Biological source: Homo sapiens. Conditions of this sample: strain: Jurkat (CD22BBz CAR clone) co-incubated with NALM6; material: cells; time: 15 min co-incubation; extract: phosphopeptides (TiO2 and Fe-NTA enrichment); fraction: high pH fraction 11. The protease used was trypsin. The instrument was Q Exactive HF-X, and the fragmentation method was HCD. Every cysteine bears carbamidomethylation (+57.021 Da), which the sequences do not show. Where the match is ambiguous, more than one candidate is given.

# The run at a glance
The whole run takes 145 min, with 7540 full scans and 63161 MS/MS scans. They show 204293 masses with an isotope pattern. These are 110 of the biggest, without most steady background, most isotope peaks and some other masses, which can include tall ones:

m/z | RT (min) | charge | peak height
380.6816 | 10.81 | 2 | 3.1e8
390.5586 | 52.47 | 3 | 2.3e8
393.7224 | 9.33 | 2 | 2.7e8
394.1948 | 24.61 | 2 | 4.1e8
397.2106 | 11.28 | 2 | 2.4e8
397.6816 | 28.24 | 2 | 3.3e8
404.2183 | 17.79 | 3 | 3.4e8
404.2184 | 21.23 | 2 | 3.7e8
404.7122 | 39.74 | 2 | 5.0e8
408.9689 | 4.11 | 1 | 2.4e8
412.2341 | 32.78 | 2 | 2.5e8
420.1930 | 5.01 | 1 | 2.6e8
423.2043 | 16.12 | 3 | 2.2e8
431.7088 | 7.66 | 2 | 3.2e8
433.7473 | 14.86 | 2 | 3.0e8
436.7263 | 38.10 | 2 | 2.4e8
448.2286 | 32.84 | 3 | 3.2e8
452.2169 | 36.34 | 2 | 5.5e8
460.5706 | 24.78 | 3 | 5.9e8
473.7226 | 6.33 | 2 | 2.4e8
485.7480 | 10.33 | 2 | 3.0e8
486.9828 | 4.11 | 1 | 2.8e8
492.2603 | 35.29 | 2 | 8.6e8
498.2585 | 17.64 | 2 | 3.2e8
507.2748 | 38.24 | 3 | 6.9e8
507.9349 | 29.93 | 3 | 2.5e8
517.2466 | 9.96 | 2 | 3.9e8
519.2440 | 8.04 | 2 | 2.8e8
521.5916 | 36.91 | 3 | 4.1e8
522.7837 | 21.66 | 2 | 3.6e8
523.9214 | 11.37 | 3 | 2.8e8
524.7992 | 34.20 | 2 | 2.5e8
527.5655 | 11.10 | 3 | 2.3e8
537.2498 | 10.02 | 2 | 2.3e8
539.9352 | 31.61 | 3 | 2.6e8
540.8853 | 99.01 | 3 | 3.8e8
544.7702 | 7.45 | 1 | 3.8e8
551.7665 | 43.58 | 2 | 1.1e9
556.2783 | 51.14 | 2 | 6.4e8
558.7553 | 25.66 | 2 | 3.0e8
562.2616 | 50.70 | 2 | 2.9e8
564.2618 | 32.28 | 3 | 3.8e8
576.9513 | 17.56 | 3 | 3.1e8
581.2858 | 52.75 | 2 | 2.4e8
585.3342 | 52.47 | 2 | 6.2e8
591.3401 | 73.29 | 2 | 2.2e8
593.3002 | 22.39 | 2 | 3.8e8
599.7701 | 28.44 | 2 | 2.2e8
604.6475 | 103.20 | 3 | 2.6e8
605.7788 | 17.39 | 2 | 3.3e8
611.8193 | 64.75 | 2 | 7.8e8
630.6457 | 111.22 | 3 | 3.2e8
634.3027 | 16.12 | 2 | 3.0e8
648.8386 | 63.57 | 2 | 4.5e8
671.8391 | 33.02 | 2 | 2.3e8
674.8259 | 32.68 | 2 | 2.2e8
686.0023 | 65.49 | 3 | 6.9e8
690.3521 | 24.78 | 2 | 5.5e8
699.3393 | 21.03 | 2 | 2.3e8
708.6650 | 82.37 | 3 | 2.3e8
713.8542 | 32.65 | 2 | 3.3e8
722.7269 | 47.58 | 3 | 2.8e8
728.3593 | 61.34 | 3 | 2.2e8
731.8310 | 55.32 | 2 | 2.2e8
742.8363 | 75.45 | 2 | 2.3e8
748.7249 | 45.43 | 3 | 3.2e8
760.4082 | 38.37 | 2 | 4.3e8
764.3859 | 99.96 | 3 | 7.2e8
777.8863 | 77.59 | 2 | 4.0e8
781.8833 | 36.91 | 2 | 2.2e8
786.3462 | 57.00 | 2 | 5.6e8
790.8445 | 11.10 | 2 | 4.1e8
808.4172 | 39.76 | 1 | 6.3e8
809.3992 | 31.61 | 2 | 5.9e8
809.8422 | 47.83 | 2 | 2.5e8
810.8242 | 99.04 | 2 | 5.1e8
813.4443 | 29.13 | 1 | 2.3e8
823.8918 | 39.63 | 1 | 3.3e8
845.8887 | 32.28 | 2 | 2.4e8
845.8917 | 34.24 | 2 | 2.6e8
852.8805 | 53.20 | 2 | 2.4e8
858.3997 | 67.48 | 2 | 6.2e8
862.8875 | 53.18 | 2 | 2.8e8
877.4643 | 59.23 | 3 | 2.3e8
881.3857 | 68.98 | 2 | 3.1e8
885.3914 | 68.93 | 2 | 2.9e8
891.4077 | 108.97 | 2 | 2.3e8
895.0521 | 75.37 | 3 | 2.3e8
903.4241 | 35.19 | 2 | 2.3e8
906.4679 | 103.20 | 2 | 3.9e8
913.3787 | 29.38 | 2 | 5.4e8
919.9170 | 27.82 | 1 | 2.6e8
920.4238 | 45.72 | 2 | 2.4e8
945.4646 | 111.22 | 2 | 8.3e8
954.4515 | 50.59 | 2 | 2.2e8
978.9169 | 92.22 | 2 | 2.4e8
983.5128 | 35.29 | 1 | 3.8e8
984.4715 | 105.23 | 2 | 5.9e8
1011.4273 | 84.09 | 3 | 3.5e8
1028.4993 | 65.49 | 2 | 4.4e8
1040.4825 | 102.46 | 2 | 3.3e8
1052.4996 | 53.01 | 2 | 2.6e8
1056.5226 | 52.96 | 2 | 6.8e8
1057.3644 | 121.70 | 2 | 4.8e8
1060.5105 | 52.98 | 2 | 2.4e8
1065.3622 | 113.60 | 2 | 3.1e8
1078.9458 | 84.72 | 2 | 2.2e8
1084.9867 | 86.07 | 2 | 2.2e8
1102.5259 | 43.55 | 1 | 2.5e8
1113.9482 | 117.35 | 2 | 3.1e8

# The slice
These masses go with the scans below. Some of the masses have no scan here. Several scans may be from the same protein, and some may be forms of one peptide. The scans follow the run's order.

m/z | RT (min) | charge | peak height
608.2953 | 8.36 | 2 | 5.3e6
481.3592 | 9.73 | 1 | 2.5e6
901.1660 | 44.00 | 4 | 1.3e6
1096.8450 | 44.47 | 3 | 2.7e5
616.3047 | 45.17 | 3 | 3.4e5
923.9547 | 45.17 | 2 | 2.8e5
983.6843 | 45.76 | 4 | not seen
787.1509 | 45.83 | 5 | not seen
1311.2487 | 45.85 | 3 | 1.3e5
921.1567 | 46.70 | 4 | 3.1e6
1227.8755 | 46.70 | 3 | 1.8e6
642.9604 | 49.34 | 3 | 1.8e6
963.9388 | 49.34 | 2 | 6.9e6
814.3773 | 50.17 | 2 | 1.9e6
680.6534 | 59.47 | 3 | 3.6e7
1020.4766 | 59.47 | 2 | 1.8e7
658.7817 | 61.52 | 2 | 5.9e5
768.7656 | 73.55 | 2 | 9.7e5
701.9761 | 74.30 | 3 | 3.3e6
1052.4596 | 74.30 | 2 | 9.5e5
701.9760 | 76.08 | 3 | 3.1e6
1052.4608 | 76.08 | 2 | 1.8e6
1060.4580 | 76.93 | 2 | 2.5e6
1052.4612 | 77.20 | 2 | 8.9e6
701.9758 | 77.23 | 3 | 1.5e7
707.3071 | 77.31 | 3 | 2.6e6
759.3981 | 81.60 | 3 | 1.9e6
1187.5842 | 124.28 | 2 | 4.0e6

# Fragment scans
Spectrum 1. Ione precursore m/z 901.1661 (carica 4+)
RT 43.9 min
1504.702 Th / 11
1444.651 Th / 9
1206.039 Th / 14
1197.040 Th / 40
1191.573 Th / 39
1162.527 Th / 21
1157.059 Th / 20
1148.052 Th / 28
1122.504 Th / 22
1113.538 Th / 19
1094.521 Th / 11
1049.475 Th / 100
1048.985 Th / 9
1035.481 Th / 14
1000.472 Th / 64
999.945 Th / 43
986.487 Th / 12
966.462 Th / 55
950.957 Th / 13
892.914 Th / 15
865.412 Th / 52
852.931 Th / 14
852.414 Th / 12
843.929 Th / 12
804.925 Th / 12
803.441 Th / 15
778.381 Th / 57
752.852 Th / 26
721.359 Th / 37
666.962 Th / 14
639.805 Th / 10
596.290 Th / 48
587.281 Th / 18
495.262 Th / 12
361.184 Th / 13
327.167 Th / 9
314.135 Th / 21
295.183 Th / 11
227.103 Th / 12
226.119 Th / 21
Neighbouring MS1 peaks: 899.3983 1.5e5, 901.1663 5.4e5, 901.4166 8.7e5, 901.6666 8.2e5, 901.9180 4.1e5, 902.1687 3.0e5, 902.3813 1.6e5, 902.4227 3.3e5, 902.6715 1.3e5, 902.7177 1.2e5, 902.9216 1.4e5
Plausible peptides: {"AR(+6)R(+6)SS(ph)EEVDGQHPAQEEVPESPQTSGPEAENR(+6)": 0.45, "AR(+6)R(+6)S(ph)SEEVDGQHPAQEEVPESPQTSGPEAENR(+6)": 0.45}
These differ only in where the modification sits.
Protein: CapZ-interacting protein (RCSD1, Q6JBY9)
Fragments explained for the first candidate: b18^2 = 1049.475 | y7 = 778.381 | y9 = 966.462 | y8 = 865.412 | y11^2 = 596.290 | b17^2 = 999.945 | b21-H2O^2 = 1197.040 | y11 = 1191.573 | y6 = 721.359 | y14^2 = 752.852 | b9 = 1122.504 | internal-PQ = 226.119 | b20^2 = 1162.527 | internal-PES = 314.135 | b21-H3PO4^2 = 1157.059 | b20-H3PO4^2 = 1113.538 | y11-H2O^2 = 587.281 | b17^3 = 666.962 | b21^2 = 1206.039 | y6^2 = 361.184 | b17-H3PO4^2 = 950.957 | y4 = 495.262 | internal-PE = 227.103 | y10 = 1094.521 | y2 = 295.183 | y14 = 1504.702 | y12^2 = 639.805 | internal-PQT = 327.167 | b12 = 1444.651

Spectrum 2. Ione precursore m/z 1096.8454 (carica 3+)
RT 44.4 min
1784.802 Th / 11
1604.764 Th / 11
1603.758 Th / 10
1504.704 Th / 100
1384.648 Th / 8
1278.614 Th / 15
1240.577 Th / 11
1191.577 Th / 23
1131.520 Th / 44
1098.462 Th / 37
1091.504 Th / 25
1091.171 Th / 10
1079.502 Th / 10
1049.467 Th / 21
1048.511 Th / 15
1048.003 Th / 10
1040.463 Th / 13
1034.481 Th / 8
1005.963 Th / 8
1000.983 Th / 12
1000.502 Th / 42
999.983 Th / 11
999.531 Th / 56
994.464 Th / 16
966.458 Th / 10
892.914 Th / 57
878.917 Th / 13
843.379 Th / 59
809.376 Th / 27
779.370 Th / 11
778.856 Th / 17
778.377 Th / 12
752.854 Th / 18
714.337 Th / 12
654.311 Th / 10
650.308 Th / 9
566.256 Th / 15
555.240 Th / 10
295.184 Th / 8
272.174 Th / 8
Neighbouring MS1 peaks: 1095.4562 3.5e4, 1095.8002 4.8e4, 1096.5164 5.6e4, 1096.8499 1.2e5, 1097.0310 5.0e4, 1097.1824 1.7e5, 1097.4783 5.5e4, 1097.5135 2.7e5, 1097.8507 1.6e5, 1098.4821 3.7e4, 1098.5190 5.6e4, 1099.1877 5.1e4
Plausible peptides: {"R(+6)SSEEVDGQHPAQEEVPESPQTSGPEAENR(+6)": 0.90}
Protein: CapZ-interacting protein (RCSD1, Q6JBY9)
Peaks accounted for: y14 = 1504.704 | b15^2 = 843.379 | b16^2 = 892.914 | b10 = 1131.520 | b7 = 809.376 | parent-NH3^3 M+1 = 1091.504 | y11 = 1191.577 | b19^2 = 1049.467 | y14^2 = 752.854 | b14^2 = 778.856 | b9 = 994.464 | y12 = 1278.614 | b10^2 = 566.256 | b19-H2O^2 = 1040.463 | b13^2 = 714.337 | y7 = 778.377 | y23^2 = 1240.577 | b16 = 1784.802 | y15 M+1 = 1604.764 | internal-PAQEEV = 654.311 | internal-PAQEE = 555.240 | y15 = 1603.758 | y9 = 966.458 | parent-NH3^3 = 1091.171 | y20^2 = 1079.502 | b12^2 = 650.308 | b18^2 = 1005.963 | y2 = 295.184

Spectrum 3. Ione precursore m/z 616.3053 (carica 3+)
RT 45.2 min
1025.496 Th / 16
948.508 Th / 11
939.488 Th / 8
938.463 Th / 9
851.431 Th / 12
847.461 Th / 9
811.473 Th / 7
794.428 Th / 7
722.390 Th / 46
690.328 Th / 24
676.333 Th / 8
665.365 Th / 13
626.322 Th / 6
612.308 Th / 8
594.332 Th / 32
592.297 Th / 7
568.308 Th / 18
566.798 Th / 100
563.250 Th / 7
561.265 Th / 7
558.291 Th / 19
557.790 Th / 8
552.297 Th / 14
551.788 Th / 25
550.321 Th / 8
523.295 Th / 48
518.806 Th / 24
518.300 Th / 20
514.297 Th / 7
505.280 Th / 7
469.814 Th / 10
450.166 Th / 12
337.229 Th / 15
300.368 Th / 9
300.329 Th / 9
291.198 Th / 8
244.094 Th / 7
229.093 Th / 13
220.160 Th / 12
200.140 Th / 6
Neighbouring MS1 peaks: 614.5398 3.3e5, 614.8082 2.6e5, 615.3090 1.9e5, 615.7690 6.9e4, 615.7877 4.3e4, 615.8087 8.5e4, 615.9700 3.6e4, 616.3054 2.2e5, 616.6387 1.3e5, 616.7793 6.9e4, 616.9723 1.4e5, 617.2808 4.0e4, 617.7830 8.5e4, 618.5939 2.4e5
Plausible peptides: {"SK(+4)APGS(ph)PLSSEGAAGEGVR(+6)": 0.98}
Protein: CapZ-interacting protein (RCSD1, Q6JBY9)
Peaks accounted for: y5 = 523.295 | y8 = 722.390 | y6 = 594.332 | y11 = 1025.496 | y3 = 337.229 | y7 = 665.365 | y9 = 851.431 | b2 = 220.160 | y10 = 938.463 | b3 = 291.198 | y5-H2O = 505.280 | internal-GEG = 244.094 | b6-H3PO4 = 514.297

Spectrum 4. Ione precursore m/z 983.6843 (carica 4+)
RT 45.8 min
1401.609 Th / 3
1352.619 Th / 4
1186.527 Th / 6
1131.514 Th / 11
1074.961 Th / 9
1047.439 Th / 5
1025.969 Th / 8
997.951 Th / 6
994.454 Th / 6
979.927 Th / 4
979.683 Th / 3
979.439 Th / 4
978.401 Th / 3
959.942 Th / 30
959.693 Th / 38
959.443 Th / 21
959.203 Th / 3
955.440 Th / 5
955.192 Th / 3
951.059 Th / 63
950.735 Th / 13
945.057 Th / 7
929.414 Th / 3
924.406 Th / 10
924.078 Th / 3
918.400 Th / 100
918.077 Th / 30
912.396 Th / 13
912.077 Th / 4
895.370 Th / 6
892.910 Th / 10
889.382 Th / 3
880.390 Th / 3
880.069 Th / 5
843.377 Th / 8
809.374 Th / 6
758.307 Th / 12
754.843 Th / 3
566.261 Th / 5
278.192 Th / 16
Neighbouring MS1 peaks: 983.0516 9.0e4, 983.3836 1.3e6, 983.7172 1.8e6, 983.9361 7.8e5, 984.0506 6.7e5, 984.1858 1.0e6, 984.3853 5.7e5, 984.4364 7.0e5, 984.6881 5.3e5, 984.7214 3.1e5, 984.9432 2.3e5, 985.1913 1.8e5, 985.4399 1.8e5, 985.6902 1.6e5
Plausible peptides: {"R(+6)SSEEVDGQHPAQEEVPESPQTSGPEAENR(+6)CGS(ph)PR(+6)": 0.40, "R(+6)SSEEVDGQHPAQEEVPES(ph)PQTSGPEAENR(+6)CGSPR(+6)": 0.15}
These differ only in where the modification sits.
Protein: CapZ-interacting protein (RCSD1, Q6JBY9), if the peptide is right
Fragments explained for the first candidate: y2 = 278.192 | b10 = 1131.514 | b16^2 = 892.910 | b15^2 = 843.377 | b7 = 809.374 | b9 = 994.454 | b10^2 = 566.261 | parent-NH3^4 = 979.439 | parent-NH3^4 M+2 = 979.927 | parent-NH3^4 M+1 = 979.683 | parent-H3PO4^4 = 959.203

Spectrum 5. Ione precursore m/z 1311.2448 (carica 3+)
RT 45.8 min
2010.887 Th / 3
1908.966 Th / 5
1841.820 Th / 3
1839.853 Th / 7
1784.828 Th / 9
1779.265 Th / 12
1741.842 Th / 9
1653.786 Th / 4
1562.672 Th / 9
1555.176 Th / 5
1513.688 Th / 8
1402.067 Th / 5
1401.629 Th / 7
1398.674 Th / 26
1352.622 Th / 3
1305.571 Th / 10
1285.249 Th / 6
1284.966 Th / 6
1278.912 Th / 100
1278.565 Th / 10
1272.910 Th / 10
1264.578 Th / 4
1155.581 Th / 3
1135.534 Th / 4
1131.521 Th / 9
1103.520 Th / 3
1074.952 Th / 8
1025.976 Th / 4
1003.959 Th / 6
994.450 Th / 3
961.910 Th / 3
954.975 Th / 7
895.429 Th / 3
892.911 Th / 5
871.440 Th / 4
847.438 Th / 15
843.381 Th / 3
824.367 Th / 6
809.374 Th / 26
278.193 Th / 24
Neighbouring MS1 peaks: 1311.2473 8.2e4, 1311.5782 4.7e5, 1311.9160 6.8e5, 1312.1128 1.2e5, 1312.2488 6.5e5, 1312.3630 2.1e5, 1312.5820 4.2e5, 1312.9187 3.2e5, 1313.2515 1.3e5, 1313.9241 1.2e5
Relative to scan 2, the neutral mass is about 643.20 Da heavier. The peaks in common include that scan's b7, b9, b10, b15^2, b16 and b16^2.
Plausible peptides: {"R(+6)SSEEVDGQHPAQEEVPESPQTSGPEAENR(+6)CGS(ph)PR(+6)": 0.80, "R(+6)SSEEVDGQHPAQEEVPES(ph)PQTSGPEAENR(+6)CGSPR(+6)": 0.05}
These differ only in where the modification sits.
Protein: CapZ-interacting protein (RCSD1, Q6JBY9)
Fragments explained for the first candidate: b7 = 809.374 | y2 = 278.193 | parent-NH3^3 = 1305.571 | b10 = 1131.521 | b16 = 1784.828 | y6 = 824.367 | b16^2 = 892.911 | y33^2 = 1841.820 | b9 = 994.450 | b15^2 = 843.381 | b18 = 2010.887 | a10 = 1103.520

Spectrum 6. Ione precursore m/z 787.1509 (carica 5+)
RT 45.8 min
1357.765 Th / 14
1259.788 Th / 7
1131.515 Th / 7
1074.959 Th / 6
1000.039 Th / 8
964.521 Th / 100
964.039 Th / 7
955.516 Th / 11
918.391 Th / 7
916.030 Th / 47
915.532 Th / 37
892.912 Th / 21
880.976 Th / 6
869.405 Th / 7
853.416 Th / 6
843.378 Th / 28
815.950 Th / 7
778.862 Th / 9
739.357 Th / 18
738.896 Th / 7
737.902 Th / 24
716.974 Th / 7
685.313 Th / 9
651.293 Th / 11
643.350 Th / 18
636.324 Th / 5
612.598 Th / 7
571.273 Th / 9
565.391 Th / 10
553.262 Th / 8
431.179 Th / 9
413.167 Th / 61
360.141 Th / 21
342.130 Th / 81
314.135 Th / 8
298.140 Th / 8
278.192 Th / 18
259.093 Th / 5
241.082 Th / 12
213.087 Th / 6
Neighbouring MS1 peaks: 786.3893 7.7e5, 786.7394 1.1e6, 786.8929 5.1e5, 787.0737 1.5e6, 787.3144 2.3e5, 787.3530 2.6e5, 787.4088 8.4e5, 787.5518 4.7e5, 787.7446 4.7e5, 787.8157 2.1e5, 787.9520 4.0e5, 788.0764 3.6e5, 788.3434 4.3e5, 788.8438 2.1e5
Plausible peptides: {"R(+6)SSEEVDGQHPAQEEVPES(ph)PQTSGPEAENR(+6)CGSPR(+6)": 0.25, "R(+6)SSEEVDGQHPAQEEVPESPQTSGPEAENR(+6)CGS(ph)PR(+6)": 0.25, "R(+6)SSEEVDGQHPAQEEVPESPQTS(ph)GPEAENR(+6)CGSPR(+6)": 0.05}
These differ only in where the modification sits.
Protein: CapZ-interacting protein (RCSD1, Q6JBY9), if the peptide is right
Fragments explained for the first candidate: b15^2 = 843.378 | b16^2 = 892.912 | y2 = 278.192 | b14^2 = 778.862 | b5^2 = 298.140 | y15^3 = 553.262 | y16-NH3^2 = 869.405 | b10 = 1131.515

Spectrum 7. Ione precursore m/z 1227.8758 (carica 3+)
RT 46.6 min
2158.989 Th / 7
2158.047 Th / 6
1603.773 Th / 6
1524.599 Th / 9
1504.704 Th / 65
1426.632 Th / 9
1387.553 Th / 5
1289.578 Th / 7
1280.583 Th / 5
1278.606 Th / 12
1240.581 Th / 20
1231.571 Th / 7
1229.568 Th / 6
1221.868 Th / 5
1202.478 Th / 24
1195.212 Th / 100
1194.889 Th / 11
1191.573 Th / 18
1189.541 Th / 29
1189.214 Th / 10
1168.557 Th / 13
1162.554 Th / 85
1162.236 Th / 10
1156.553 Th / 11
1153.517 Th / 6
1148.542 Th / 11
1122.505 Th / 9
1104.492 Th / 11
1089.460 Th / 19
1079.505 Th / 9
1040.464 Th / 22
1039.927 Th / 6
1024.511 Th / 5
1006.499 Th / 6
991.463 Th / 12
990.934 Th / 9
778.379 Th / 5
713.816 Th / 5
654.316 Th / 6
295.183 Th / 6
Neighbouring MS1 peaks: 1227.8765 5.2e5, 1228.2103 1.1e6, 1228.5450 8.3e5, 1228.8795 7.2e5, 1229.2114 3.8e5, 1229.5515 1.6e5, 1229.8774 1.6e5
Relative to scan 2, the neutral mass is about 393.09 Da heavier. Shared peaks include that scan's y2, y7, y11, y12, y14, y15, y20^2 and y23^2. Moved by the same mass, divided by the ion's charge: that scan's b7 to 1202.478 (b9 here), b9 to 1387.553 (b11 here), b10 to 1524.599 (b12 here), b15^2 to 1039.927 (b17^2 here), b16^2 to 1089.460 (b18^2 here).
Plausible peptides: {"AR(+6)R(+6)S(ph)S(ph)EEVDGQHPAQEEVPESPQTSGPEAENR(+6)": 0.90}
Protein: CapZ-interacting protein (RCSD1, Q6JBY9)
Peaks accounted for: parent-H3PO4^3 = 1195.212 | y14 = 1504.704 | b9 = 1202.478 | b18-H3PO4^2 = 1040.464 | y23^2 = 1240.581 | b18^2 = 1089.460 | y11 = 1191.573 | y12 = 1278.606 | b9-H3PO4 = 1104.492 | b17-H3PO4^2 = 990.934 | b12 = 1524.599 | y20^2 = 1079.505 | b12-H3PO4 = 1426.632 | b11-H3PO4 = 1289.578 | y23-H2O^2 = 1231.571 | y15 = 1603.773 | b17^2 = 1039.927 | internal-PAQEEV = 654.316 | y2 = 295.183 | b20-H3PO4^2 = 1153.517 | parent-H2O^3 = 1221.868 | b11 = 1387.553 | b12-H3PO4^2 = 713.816 | y7 = 778.379

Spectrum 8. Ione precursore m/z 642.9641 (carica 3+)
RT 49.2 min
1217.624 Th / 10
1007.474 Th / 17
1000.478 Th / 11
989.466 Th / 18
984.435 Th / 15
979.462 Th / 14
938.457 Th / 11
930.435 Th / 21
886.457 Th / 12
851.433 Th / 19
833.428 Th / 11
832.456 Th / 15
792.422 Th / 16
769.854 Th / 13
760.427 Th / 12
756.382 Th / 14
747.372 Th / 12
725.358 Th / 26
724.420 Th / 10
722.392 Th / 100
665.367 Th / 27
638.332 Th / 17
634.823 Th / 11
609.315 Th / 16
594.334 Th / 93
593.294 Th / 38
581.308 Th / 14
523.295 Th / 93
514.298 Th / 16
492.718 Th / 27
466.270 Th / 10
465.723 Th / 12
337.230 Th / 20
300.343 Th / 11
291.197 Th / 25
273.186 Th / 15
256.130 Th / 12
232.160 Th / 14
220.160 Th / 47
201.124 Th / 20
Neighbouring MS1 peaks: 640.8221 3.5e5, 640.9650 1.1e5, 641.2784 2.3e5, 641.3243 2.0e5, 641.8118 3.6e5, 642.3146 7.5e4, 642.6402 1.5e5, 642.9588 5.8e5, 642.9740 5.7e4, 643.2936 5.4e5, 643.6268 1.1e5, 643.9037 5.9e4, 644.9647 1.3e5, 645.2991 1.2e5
Relative to scan 3, this peptide measures about 79.98 Da heavier. The peaks in common include that scan's b2, b3, y3, y5, y6, y7, y8 and y9.
Plausible peptides: {"SK(+4)APGS(ph)PLS(ph)SEGAAGEGVR(+6)": 0.75, "SK(+4)APGS(ph)PLSS(ph)EGAAGEGVR(+6)": 0.15}
These differ only in where the modification sits.
Protein: CapZ-interacting protein (RCSD1, Q6JBY9)
Fragments explained for the first candidate: y8 = 722.392 | y5 = 523.295 | y6 = 594.334 | b2 = 220.160 | y7 = 665.367 | b3 = 291.197 | y3 = 337.230 | y9 = 851.433 | b6-H3PO4 = 514.298 | y13-H3PO4^2 = 609.315 | b3-H2O = 273.186 | y16-H3PO4^2 = 769.854 | y9-H2O = 833.428 | y4 = 466.270 | y13-H3PO4 = 1217.624

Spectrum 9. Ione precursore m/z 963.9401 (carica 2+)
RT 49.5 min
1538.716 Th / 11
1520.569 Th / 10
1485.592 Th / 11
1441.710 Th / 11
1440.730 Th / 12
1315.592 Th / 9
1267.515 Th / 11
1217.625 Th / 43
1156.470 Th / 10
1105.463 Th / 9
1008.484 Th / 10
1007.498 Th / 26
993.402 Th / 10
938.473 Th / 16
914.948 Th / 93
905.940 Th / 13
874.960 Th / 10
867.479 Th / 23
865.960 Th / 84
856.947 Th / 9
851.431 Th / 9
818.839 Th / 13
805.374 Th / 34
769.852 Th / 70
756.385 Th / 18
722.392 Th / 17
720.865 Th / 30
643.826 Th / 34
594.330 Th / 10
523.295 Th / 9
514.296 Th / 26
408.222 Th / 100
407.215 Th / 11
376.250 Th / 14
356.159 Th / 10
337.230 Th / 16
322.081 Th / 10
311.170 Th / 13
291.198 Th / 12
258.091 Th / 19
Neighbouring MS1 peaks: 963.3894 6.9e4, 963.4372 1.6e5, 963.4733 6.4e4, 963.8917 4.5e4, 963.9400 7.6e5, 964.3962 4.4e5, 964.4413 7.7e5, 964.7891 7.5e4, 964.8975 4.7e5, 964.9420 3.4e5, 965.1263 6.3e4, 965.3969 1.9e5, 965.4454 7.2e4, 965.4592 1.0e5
Compared with scan 3, this peptide measures about 79.97 Da heavier. Shared peaks include that scan's b3, y3, y5, y6, y8, y9 and y10. Shifted by that mass: scan 3's y11 to 1105.463.
Plausible peptides: {"SK(+4)APGS(ph)PLS(ph)SEGAAGEGVR(+6)": 0.95, "SK(+4)APGS(ph)PLSS(ph)EGAAGEGVR(+6)": 0.05}
These differ only in where the modification sits.
Protein: CapZ-interacting protein (RCSD1, Q6JBY9)
Fragments explained for the first candidate: parent-H3PO4^2 = 914.948 | y16-H3PO4^2 = 769.852 | y13-H3PO4 = 1217.625 | b8-NH3 = 805.374 | y11-H3PO4 = 1007.498 | b6-H3PO4 = 514.296 | y8 = 722.392 | y10 = 938.473 | y3 = 337.230 | y16^2 = 818.839 | b3 = 291.198 | y16-H3PO4 = 1538.716 | internal-PGS(ph) = 322.081 | y6 = 594.330 | y5 = 523.295 | y9 = 851.431 | y13 = 1315.592 | y11 = 1105.463

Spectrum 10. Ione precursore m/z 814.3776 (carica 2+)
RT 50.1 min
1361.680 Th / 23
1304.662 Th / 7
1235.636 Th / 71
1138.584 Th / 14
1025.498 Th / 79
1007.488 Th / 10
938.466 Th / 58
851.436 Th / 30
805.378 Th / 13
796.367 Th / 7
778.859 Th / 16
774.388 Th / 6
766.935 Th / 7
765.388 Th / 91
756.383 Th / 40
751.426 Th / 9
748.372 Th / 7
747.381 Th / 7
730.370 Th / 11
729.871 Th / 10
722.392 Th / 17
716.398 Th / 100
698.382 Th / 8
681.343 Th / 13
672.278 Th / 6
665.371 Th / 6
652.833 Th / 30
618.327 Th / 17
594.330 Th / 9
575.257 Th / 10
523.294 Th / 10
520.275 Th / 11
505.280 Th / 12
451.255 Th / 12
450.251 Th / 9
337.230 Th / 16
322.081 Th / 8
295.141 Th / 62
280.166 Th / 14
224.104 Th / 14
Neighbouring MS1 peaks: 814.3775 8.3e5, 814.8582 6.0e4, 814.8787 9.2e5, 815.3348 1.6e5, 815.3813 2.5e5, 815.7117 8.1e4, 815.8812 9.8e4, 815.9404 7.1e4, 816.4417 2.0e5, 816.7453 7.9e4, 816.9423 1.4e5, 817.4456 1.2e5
Compared with scan 3, this peptide measures about 219.15 Da lighter. Recurring here: scan 3's y3, y5, y6, y7, y8, y9, y10 and y11.
Plausible peptides: {"APGS(ph)PLSSEGAAGEGVR(+6)": 0.99}
Protein: CapZ-interacting protein (RCSD1, Q6JBY9)
Peaks accounted for: parent-H3PO4^2 = 765.388 | y11 = 1025.498 | y13 = 1235.636 | b4-H3PO4 = 295.141 | y10 = 938.466 | y9 = 851.436 | y14-H3PO4^2 = 652.833 | y15-H3PO4 = 1361.680 | y13^2 = 618.327 | y8 = 722.392 | y3 = 337.230 | y16^2 = 778.859 | y12 = 1138.584 | y15-H3PO4^2 = 681.343 | parent-H2O^2 = 805.378 | b6-H3PO4 = 505.280 | y16-H3PO4^2 M+1 = 730.370 | b12-H3PO4 = 1007.488 | y16-H3PO4^2 = 729.871 | y5 = 523.294 | y6 = 594.330 | internal-PGS(ph) = 322.081 | y14-H3PO4 = 1304.662 | y7 = 665.371 | b7-H2O = 672.278

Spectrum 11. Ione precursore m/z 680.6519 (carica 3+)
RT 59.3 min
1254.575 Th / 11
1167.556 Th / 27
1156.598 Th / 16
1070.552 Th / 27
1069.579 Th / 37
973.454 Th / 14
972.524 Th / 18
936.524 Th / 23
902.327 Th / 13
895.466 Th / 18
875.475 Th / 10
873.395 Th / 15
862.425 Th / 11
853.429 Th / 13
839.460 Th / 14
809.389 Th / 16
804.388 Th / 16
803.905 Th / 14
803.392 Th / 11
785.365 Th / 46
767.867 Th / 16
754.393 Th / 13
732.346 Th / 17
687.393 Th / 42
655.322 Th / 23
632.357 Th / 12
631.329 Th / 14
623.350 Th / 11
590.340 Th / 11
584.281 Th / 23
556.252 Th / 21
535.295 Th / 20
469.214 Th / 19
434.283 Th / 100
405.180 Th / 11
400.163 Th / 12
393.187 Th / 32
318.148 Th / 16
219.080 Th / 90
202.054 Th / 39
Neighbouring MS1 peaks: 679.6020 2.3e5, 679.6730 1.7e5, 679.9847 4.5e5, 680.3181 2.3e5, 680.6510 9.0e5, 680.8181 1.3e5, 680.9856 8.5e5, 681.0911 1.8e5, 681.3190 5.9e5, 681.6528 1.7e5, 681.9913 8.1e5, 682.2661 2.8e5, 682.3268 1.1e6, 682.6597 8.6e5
Plausible peptides: {"AM(ox)VSPFHSPPSTPSS(ph)PGVR(+6)": 0.85, "AM(ox)VSPFHSPPSTPS(ph)SPGVR(+6)": 0.15}
These differ only in where the modification sits.
Protein: CapZ-interacting protein (RCSD1, Q6JBY9)
Fragments explained for the first candidate: y4 = 434.283 | b2 = 219.080 | y7 = 785.365 | y7-H3PO4 = 687.393 | y11-H3PO4 = 1069.579 | y7^2 = 393.187 | y11 = 1167.556 | y11^2 = 584.281 | y11-H3PO4^2 = 535.295 | y10-H3PO4 = 972.524 | b3 = 318.148 | y15-H2O^2 = 809.389 | y12-H3PO4 = 1156.598 | b8 = 873.395 | y9 = 973.454 | b4 = 405.180 | y6-H3PO4 = 590.340 | y12 = 1254.575 | y9-H3PO4 = 875.475

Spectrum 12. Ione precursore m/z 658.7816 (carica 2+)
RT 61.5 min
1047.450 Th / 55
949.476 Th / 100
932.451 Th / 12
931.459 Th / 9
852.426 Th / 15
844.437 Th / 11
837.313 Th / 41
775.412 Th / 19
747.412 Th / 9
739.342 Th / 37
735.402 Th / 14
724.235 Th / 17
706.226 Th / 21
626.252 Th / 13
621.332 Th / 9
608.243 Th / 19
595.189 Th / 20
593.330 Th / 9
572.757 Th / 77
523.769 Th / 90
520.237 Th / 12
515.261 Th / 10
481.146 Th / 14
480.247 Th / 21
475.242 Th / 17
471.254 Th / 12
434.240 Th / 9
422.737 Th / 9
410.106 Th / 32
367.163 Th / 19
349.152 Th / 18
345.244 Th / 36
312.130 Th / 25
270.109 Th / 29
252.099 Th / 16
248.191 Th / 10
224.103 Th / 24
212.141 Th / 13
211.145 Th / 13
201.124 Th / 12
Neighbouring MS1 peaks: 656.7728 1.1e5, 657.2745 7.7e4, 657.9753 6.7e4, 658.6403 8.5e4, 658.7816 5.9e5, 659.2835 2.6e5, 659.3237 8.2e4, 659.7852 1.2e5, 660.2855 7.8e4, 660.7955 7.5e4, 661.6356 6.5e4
Plausible peptides: {"DGPPLLENAHSS(ph)": 0.55, "DGPPLLENAHS(ph)S": 0.40}
These differ only in where the modification sits.
Protein: Son of sevenless homolog 1 (SOS1, Q07889)
Fragments explained for the first candidate: y9-H3PO4 = 949.476 | y10-H3PO4^2 = 523.769 | y10^2 = 572.757 | y9 = 1047.450 | y7 = 837.313 | y7-H3PO4 = 739.342 | y3 = 410.106 | b3 = 270.109 | y3-H3PO4 = 312.130 | y6-H2O = 706.226 | b5 = 480.247 | y5 = 595.189 | b4 = 367.163 | b4-H2O = 349.152 | y6 = 724.235 | y9-H3PO4^2 = 475.242 | b3-H2O = 252.099 | y8-H3PO4 = 852.426 | y4 = 481.146 | internal-PL = 211.145 | y6-H3PO4 = 626.252 | b6 = 593.330

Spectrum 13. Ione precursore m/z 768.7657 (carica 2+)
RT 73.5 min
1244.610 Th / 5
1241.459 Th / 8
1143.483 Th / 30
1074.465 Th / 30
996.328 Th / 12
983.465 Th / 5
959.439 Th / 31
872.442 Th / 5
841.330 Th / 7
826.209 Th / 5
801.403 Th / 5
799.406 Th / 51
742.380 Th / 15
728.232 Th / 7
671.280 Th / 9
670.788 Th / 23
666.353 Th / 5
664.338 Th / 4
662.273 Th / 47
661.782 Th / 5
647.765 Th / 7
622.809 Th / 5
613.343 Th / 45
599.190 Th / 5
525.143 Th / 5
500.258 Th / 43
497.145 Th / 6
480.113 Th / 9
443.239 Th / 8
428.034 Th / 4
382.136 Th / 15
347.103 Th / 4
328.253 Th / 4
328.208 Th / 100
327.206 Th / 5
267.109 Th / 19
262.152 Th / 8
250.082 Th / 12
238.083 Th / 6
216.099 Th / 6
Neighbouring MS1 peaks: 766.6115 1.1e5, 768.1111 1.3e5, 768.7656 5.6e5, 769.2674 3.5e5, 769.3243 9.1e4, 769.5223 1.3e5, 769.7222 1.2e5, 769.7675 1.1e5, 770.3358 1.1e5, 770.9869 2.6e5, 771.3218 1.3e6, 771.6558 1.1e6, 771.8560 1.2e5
Plausible peptides: {"S(ph)QS(ph)DCGELGDFR(+6)": 0.99}
Protein: CapZ-interacting protein (RCSD1, Q6JBY9)
Peaks accounted for: y2 = 328.208 | y7 = 799.406 | y5 = 613.343 | y4 = 500.258 | y8 = 959.439 | y10-H3PO4 = 1143.483 | y9 = 1074.465 | y6 = 742.380 | b9-H3PO4 = 996.328 | b4-H3PO4 = 480.113 | y3 = 443.239 | y10 = 1241.459 | b7-H3PO4 = 826.209 | internal-CGE = 347.103

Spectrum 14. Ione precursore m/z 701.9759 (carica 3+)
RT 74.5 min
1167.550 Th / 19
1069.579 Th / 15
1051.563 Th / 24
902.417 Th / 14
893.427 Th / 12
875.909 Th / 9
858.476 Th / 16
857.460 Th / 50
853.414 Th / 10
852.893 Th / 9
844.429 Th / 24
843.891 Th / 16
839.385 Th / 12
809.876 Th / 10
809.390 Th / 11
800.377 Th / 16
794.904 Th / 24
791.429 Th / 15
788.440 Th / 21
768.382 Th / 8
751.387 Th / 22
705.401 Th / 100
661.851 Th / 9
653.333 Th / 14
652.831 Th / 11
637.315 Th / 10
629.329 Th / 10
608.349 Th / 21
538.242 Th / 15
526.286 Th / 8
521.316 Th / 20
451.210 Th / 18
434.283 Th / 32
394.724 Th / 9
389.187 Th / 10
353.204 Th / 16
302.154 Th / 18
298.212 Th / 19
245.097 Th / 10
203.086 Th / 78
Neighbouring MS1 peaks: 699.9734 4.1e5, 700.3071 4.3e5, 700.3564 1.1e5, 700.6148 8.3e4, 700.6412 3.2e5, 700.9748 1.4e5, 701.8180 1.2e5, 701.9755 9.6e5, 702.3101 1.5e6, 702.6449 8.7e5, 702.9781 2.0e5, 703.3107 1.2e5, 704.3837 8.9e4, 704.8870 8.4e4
Plausible peptides: {"AMVSPFHS(ph)PPST(ph)PSSPGVR(+6)": 0.95}
Protein: CapZ-interacting protein (RCSD1, Q6JBY9)
Peaks accounted for: y7 = 705.401 | b2 = 203.086 | y4 = 434.283 | y8-H3PO4 = 788.440 | y6 = 608.349 | y5 = 521.316 | y11 = 1167.550 | b3 = 302.154 | y7^2 = 353.204 | y11-H3PO4 = 1069.579 | b8-H3PO4 = 839.385 | y15-H3PO4^2 = 809.390 | b4 = 389.187 | y16-H3PO4^2 = 852.893 | y8-H3PO4^2 = 394.724

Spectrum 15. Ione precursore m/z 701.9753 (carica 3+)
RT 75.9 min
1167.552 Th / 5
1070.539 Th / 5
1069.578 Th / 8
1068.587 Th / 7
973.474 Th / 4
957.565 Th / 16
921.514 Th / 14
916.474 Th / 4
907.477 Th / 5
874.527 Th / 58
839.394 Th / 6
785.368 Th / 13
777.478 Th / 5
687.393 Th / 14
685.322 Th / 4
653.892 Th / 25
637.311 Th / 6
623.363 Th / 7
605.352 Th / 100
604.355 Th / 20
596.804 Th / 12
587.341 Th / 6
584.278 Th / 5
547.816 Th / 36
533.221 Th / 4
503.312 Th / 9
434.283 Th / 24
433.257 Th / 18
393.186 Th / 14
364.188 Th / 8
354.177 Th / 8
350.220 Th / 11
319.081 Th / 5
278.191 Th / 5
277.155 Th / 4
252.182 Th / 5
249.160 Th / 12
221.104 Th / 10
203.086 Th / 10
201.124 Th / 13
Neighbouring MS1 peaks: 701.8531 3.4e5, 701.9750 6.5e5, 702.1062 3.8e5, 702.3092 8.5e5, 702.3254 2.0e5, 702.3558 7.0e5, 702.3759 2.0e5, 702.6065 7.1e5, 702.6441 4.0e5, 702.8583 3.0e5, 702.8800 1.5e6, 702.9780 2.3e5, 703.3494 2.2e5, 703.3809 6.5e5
The same precursor as scan 14. A modification may sit on another residue here, which would move the fragments between the two sites. The peaks in common include scan 14's b2, y4 and y11.
Plausible peptides: {"AMVS(ph)PFHSPPSTPSS(ph)PGVR(+6)": 0.60, "AMVSPFHS(ph)PPSTPSS(ph)PGVR(+6)": 0.20, "AMVS(ph)PFHSPPSTPS(ph)SPGVR(+6)": 0.05}
These differ only in where the modification sits.
Protein: CapZ-interacting protein (RCSD1, Q6JBY9)
Fragments explained for the first candidate: y4 = 434.283 | y7^2 = 393.186 | y7-H3PO4 = 687.393 | y7 = 785.368 | b2 = 203.086 | y11-H3PO4 = 1069.578 | b8-H3PO4 = 839.394 | y11^2 = 584.278 | y11 = 1167.552

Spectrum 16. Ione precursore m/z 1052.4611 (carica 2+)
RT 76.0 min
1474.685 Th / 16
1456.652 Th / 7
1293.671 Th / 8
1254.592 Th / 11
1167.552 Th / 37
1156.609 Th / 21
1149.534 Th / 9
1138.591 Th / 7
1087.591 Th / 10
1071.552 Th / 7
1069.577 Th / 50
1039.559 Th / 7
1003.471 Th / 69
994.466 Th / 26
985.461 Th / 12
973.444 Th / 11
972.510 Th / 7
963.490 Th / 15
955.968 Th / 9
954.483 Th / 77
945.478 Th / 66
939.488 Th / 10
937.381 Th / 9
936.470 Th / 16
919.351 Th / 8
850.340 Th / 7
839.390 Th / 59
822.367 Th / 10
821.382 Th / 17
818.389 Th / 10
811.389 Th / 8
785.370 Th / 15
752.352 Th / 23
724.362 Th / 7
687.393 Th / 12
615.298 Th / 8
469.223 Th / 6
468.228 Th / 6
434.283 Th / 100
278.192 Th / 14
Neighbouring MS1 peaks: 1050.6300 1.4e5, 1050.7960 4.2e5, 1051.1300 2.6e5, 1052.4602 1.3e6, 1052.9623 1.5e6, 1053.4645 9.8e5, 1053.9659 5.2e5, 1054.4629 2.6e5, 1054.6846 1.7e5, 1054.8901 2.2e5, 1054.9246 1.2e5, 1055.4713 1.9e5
Compared with scan 11, this peptide measures about 63.97 Da heavier. Recurring here: scan 11's y4, y7, y9, y11 and y12. Moved by the same mass: that scan's b8 to 937.381.
Plausible peptides: {"AMVS(ph)PFHSPPSTPSS(ph)PGVR(+6)": 0.90, "AMVS(ph)PFHSPPSTPS(ph)SPGVR(+6)": 0.05}
These differ only in where the modification sits.
Protein: CapZ-interacting protein (RCSD1, Q6JBY9)
Fragments explained for the first candidate: y4 = 434.283 | parent-H3PO4^2 = 1003.471 | b8-H3PO4 = 839.390 | y11-H3PO4 = 1069.577 | y11 = 1167.552 | b7-H3PO4 = 752.352 | y12-H3PO4 = 1156.609 | y7 = 785.370 | y7-H3PO4 = 687.393 | y12 = 1254.592 | y9 = 973.444 | y15^2 = 818.389 | y11-H2O = 1149.534 | b8 = 937.381 | b6-H3PO4 = 615.298 | y13-H3PO4 = 1293.671 | b8-H2O = 919.351 | b7 = 850.340 | y10-H3PO4 = 972.510 | b5-H3PO4 = 468.228 | internal-PFHS = 469.223

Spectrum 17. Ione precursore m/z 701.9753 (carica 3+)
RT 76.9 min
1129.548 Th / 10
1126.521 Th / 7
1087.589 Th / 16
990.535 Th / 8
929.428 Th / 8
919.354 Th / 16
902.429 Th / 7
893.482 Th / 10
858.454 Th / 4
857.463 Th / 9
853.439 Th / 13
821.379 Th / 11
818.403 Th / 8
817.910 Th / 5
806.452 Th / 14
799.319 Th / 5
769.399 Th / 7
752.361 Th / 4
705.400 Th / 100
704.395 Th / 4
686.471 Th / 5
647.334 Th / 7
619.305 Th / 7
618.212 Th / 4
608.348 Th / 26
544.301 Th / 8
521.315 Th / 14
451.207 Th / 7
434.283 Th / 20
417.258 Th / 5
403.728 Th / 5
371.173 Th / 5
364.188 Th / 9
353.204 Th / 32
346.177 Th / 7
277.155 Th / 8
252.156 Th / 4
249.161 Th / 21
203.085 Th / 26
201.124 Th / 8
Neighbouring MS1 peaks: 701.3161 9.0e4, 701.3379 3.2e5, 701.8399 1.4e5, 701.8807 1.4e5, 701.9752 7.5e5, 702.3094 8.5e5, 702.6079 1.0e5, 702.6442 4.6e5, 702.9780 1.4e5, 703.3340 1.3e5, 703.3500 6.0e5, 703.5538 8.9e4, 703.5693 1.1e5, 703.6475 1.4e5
Same precursor as scan 14, but 2 min later. A modification may sit on another residue here, which would move the fragments between the two sites. Recurring here: scan 14's b2, y4, y5, y6, y7 and y7^2.
Plausible peptides: {"AMVS(ph)PFHS(ph)PPSTPSSPGVR(+6)": 0.99}
Protein: CapZ-interacting protein (RCSD1, Q6JBY9)
Peaks accounted for: y7 = 705.400 | y7^2 = 353.204 | y6 = 608.348 | b2 = 203.085 | y4 = 434.283 | y11 = 1087.589 | b8-H3PO4 = 919.354 | y5 = 521.315 | y8 = 806.452 | y9 = 893.482 | y10 = 990.535 | y11^2 = 544.301 | y13-H3PO4^2 = 647.334 | y15-H3PO4^2 = 769.399 | y17-H3PO4^2 = 902.429 | b4-H3PO4 = 371.173 | y4-NH3 = 417.258 | y8^2 = 403.728 | b7-H3PO4 = 752.361 | y5-H2O^2 = 252.156

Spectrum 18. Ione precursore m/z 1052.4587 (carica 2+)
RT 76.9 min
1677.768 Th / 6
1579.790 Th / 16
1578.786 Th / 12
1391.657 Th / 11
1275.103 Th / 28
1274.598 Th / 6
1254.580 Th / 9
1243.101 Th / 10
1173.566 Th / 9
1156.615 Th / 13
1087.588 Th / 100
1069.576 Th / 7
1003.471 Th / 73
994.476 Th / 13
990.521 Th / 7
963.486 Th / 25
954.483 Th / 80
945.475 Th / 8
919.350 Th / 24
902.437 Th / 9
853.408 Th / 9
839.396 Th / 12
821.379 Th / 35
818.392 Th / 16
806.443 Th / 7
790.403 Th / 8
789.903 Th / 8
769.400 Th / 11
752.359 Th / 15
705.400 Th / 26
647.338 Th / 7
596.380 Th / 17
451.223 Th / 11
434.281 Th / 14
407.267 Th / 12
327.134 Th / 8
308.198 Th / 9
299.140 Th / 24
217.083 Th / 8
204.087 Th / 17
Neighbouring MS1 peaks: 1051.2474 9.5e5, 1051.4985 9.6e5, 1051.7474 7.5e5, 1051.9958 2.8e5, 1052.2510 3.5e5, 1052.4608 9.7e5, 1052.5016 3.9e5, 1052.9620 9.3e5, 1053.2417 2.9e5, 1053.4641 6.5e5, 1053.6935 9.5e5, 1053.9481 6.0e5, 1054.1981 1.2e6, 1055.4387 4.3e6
Same neutral mass as scan 17, in a different charge state and at about the same time. The peaks in common include scan 17's y4, y7, y8, y10 and y11.
Plausible peptides: {"AMVS(ph)PFHS(ph)PPSTPSSPGVR(+6)": 0.99}
Protein: CapZ-interacting protein (RCSD1, Q6JBY9)
Peaks accounted for: y11 = 1087.588 | parent-H3PO4^2 = 1003.471 | y7 = 705.400 | b8-H3PO4 = 919.350 | y15^2 = 818.392 | b7-H3PO4 = 752.359 | y4 = 434.281 | y12-H3PO4 = 1156.615 | y15-H3PO4^2 = 769.400 | y13 = 1391.657 | y17-H3PO4^2 = 902.437 | y12 = 1254.580 | y10 = 990.521 | y13-H3PO4^2 = 647.338 | y11-H2O = 1069.576 | y8 = 806.443

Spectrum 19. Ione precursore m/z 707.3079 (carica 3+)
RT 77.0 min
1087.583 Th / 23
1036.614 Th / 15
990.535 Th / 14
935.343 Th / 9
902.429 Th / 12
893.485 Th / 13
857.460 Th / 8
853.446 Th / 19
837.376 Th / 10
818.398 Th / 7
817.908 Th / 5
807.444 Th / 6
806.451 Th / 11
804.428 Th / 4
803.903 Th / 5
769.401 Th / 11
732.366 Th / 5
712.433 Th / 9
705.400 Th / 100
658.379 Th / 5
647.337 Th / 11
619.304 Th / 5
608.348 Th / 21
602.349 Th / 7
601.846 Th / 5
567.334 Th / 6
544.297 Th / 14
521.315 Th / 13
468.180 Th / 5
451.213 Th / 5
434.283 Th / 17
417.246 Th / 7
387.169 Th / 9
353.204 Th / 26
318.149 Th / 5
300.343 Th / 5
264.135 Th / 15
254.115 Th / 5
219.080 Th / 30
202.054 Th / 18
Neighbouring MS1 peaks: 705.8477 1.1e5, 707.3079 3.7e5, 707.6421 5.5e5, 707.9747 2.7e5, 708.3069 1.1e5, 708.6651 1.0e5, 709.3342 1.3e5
Compared with scan 11, the neutral mass is about 79.97 Da heavier. Recurring here: scan 11's b2, b3 and y4.
Plausible peptides: {"AM(ox)VS(ph)PFHS(ph)PPSTPSSPGVR(+6)": 0.99}
Protein: CapZ-interacting protein (RCSD1, Q6JBY9)
Peaks accounted for: y7 = 705.400 | b2 = 219.080 | y7^2 = 353.204 | y11 = 1087.583 | y6 = 608.348 | y4 = 434.283 | y10 = 990.535 | y11^2 = 544.297 | y5 = 521.315 | y9 = 893.485 | y17-H3PO4^2 = 902.429 | y8 = 806.451 | y13-H3PO4^2 = 647.337 | y15-H3PO4^2 = 769.401 | b8-H3PO4 = 935.343 | b4-H3PO4 = 387.169 | b3 = 318.149 | b8-H3PO4^2 = 468.180

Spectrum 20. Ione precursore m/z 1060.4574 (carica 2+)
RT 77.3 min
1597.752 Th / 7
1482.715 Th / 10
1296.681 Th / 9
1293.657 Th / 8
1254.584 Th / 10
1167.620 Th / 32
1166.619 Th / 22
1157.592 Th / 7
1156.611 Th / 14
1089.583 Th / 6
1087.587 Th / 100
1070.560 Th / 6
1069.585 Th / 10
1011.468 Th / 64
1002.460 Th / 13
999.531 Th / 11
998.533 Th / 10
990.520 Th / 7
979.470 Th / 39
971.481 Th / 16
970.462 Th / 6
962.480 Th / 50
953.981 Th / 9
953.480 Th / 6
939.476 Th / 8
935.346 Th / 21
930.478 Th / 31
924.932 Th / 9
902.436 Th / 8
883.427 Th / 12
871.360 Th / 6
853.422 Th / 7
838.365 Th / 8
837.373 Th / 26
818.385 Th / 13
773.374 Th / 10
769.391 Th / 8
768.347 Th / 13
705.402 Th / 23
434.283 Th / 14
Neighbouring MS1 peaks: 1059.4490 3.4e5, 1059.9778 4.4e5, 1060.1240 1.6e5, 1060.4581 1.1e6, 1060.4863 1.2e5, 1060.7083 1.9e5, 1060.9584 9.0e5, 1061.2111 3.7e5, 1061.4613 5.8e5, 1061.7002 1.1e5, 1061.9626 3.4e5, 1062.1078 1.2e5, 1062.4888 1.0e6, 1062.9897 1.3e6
The same neutral mass as scan 19, in a different charge state and at about the same time. The peaks in common include that scan's y4, y7, y10 and y11.
Plausible peptides: {"AM(ox)VS(ph)PFHS(ph)PPSTPSSPGVR(+6)": 0.90}
Protein: CapZ-interacting protein (RCSD1, Q6JBY9)
Peaks accounted for: y11 = 1087.587 | parent-H3PO4^2 = 1011.468 | y7 = 705.402 | b8-H3PO4 = 935.346 | y4 = 434.283 | y12-H3PO4 = 1156.611 | y15^2 = 818.385 | b7-H3PO4 = 768.347 | y11-H2O = 1069.585 | y12 = 1254.584 | y15-H3PO4^2 = 769.391 | y13-H3PO4 = 1293.657 | y17-H3PO4^2 = 902.436 | y10 = 990.520 | y11-NH3 = 1070.560

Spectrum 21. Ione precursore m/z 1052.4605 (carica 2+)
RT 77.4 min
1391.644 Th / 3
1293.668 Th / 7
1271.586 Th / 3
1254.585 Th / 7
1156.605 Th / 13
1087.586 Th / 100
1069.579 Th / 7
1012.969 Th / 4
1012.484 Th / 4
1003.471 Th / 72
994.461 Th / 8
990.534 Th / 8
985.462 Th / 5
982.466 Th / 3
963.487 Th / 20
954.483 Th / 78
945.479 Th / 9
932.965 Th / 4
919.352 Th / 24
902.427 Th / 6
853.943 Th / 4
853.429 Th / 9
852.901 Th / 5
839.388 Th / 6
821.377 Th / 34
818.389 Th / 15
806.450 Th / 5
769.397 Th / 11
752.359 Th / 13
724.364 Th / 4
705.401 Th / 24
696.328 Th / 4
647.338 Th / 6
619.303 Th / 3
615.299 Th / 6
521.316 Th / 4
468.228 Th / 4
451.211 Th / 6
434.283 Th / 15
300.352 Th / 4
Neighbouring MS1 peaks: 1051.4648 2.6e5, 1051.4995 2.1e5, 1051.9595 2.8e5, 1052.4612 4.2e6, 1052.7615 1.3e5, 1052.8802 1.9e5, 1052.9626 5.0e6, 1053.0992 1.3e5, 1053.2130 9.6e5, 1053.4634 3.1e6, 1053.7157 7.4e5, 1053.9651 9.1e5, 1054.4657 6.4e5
The same neutral mass as scan 14, in a different charge state, but 3 min later. A modification may sit on another residue here, which would move the fragments between the two sites. The peaks in common include that scan's y4, y5 and y7.
Plausible peptides: {"AMVS(ph)PFHS(ph)PPSTPSSPGVR(+6)": 0.99}
Protein: CapZ-interacting protein (RCSD1, Q6JBY9)
Peaks accounted for: y11 = 1087.586 | parent-H3PO4^2 = 1003.471 | y7 = 705.401 | b8-H3PO4 = 919.352 | y4 = 434.283 | y15^2 = 818.389 | y12-H3PO4 = 1156.605 | b7-H3PO4 = 752.359 | y15-H3PO4^2 = 769.397 | y10 = 990.534 | y13-H3PO4 = 1293.668 | y11-H2O = 1069.579 | y12 = 1254.585 | b6-H3PO4 = 615.299 | y17-H3PO4^2 = 902.427 | y13-H3PO4^2 = 647.338 | y8 = 806.450 | y16-H3PO4^2 = 852.901 | b5-H3PO4 = 468.228 | y5 = 521.316 | y13^2 = 696.328 | y13 = 1391.644

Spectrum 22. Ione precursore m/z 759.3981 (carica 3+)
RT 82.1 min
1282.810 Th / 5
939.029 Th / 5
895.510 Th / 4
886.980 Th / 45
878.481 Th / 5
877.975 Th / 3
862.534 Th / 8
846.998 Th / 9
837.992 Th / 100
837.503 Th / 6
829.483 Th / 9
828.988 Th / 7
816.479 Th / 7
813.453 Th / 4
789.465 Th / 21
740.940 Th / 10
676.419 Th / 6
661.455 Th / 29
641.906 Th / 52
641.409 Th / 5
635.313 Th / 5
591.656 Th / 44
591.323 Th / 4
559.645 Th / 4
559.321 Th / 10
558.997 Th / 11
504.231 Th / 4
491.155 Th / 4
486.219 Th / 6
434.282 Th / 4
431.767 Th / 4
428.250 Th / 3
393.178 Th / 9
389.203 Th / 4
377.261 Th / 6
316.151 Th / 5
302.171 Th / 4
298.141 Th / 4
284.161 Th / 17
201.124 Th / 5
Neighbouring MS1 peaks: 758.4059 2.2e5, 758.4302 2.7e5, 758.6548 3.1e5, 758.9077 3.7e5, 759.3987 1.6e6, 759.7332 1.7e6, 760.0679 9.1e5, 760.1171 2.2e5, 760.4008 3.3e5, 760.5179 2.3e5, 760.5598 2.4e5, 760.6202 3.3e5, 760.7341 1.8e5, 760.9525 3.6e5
Plausible peptides: {"TSISDPPES(ph)PPLLPPR(+6)EPVR(+6)": 0.90}
Protein: Son of sevenless homolog 1 (SOS1, Q07889)
Peaks accounted for: y15-H3PO4^2 = 837.992 | y11^2 = 641.906 | y15^2 = 886.980 | y14-H3PO4^2 = 789.465 | b3-H2O = 284.161 | y13-H3PO4^2 = 740.940 | y7 = 862.534 | y12-H3PO4^2 = 676.419 | b5-H2O = 486.219 | y3 = 377.261 | internal-SI = 201.124 | y17-H3PO4^2 = 939.029 | y11 = 1282.810 | y15-H2O^2 M+1 = 878.481 | internal-ISD = 316.151 | internal-ISD-H2O = 298.141 | y7^2 = 431.767 | b4 = 389.203 | b5 = 504.231 | y16-H3PO4^2 = 895.510 | b3 = 302.171 | internal-PPES(ph) = 491.155 | y15-H2O^2 = 877.975

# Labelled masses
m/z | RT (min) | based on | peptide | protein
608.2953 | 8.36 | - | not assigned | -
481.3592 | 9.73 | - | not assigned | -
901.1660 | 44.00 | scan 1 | AR(+6)R(+6)SS(ph)EEVDGQHPAQEEVPESPQTSGPEAENR(+6) (site uncertain) | RCSD1
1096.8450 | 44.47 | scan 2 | R(+6)SSEEVDGQHPAQEEVPESPQTSGPEAENR(+6) | RCSD1
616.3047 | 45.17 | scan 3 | SK(+4)APGS(ph)PLSSEGAAGEGVR(+6) | RCSD1
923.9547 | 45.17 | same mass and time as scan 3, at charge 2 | SK(+4)APGS(ph)PLSSEGAAGEGVR(+6) | RCSD1
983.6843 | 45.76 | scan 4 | R(+6)SSEEVDGQHPAQEEVPESPQTSGPEAENR(+6)CGS(ph)PR(+6) (only a guess) | RCSD1, if the peptide is right
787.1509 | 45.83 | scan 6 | R(+6)SSEEVDGQHPAQEEVPES(ph)PQTSGPEAENR(+6)CGSPR(+6) (only a guess) | RCSD1, if the peptide is right
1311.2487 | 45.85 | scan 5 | R(+6)SSEEVDGQHPAQEEVPESPQTSGPEAENR(+6)CGS(ph)PR(+6) (site uncertain) | RCSD1
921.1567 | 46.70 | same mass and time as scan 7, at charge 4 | AR(+6)R(+6)S(ph)S(ph)EEVDGQHPAQEEVPESPQTSGPEAENR(+6) | RCSD1
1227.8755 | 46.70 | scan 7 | AR(+6)R(+6)S(ph)S(ph)EEVDGQHPAQEEVPESPQTSGPEAENR(+6) | RCSD1
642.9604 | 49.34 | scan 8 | SK(+4)APGS(ph)PLS(ph)SEGAAGEGVR(+6) (site uncertain) | RCSD1
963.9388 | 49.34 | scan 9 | SK(+4)APGS(ph)PLS(ph)SEGAAGEGVR(+6) (site uncertain) | RCSD1
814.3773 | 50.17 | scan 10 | APGS(ph)PLSSEGAAGEGVR(+6) | RCSD1
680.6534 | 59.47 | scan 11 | AM(ox)VSPFHSPPSTPSS(ph)PGVR(+6) (site uncertain) | RCSD1
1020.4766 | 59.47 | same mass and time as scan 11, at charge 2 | AM(ox)VSPFHSPPSTPSS(ph)PGVR(+6) (site uncertain) | RCSD1
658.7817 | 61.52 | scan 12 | DGPPLLENAHSS(ph) (site uncertain) | SOS1
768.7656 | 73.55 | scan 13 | S(ph)QS(ph)DCGELGDFR(+6) | RCSD1
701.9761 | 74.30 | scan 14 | AMVSPFHS(ph)PPST(ph)PSSPGVR(+6) | RCSD1
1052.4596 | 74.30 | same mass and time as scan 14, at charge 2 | AMVSPFHS(ph)PPST(ph)PSSPGVR(+6) | RCSD1
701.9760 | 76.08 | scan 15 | AMVS(ph)PFHSPPSTPSS(ph)PGVR(+6) (site uncertain) | RCSD1
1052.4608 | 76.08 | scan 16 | AMVS(ph)PFHSPPSTPSS(ph)PGVR(+6) (site uncertain) | RCSD1
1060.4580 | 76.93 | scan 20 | AM(ox)VS(ph)PFHS(ph)PPSTPSSPGVR(+6) | RCSD1
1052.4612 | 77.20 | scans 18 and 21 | AMVS(ph)PFHS(ph)PPSTPSSPGVR(+6) | RCSD1
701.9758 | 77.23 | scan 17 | AMVS(ph)PFHS(ph)PPSTPSSPGVR(+6) | RCSD1
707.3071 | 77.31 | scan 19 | AM(ox)VS(ph)PFHS(ph)PPSTPSSPGVR(+6) | RCSD1
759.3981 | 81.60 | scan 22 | TSISDPPES(ph)PPLLPPR(+6)EPVR(+6) | SOS1
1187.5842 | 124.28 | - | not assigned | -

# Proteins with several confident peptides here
- Scans 1, 2, 3, 5, 7, 8, 9, 10, 11, 13, 14, 15, 16, 17, 18, 19, 20 and 21: 7 peptides of CapZ-interacting protein (RCSD1, Q6JBY9). These scans cover residues 113-131, 177-188, 211-229 and 264-300 of its 416 residues. Scans 4 and 6 may belong here too.
- Scans 12 and 22: 2 peptides of Son of sevenless homolog 1 (SOS1, Q07889). These scans cover residues 1202-1221 and 1322-1333 of its 1333 residues.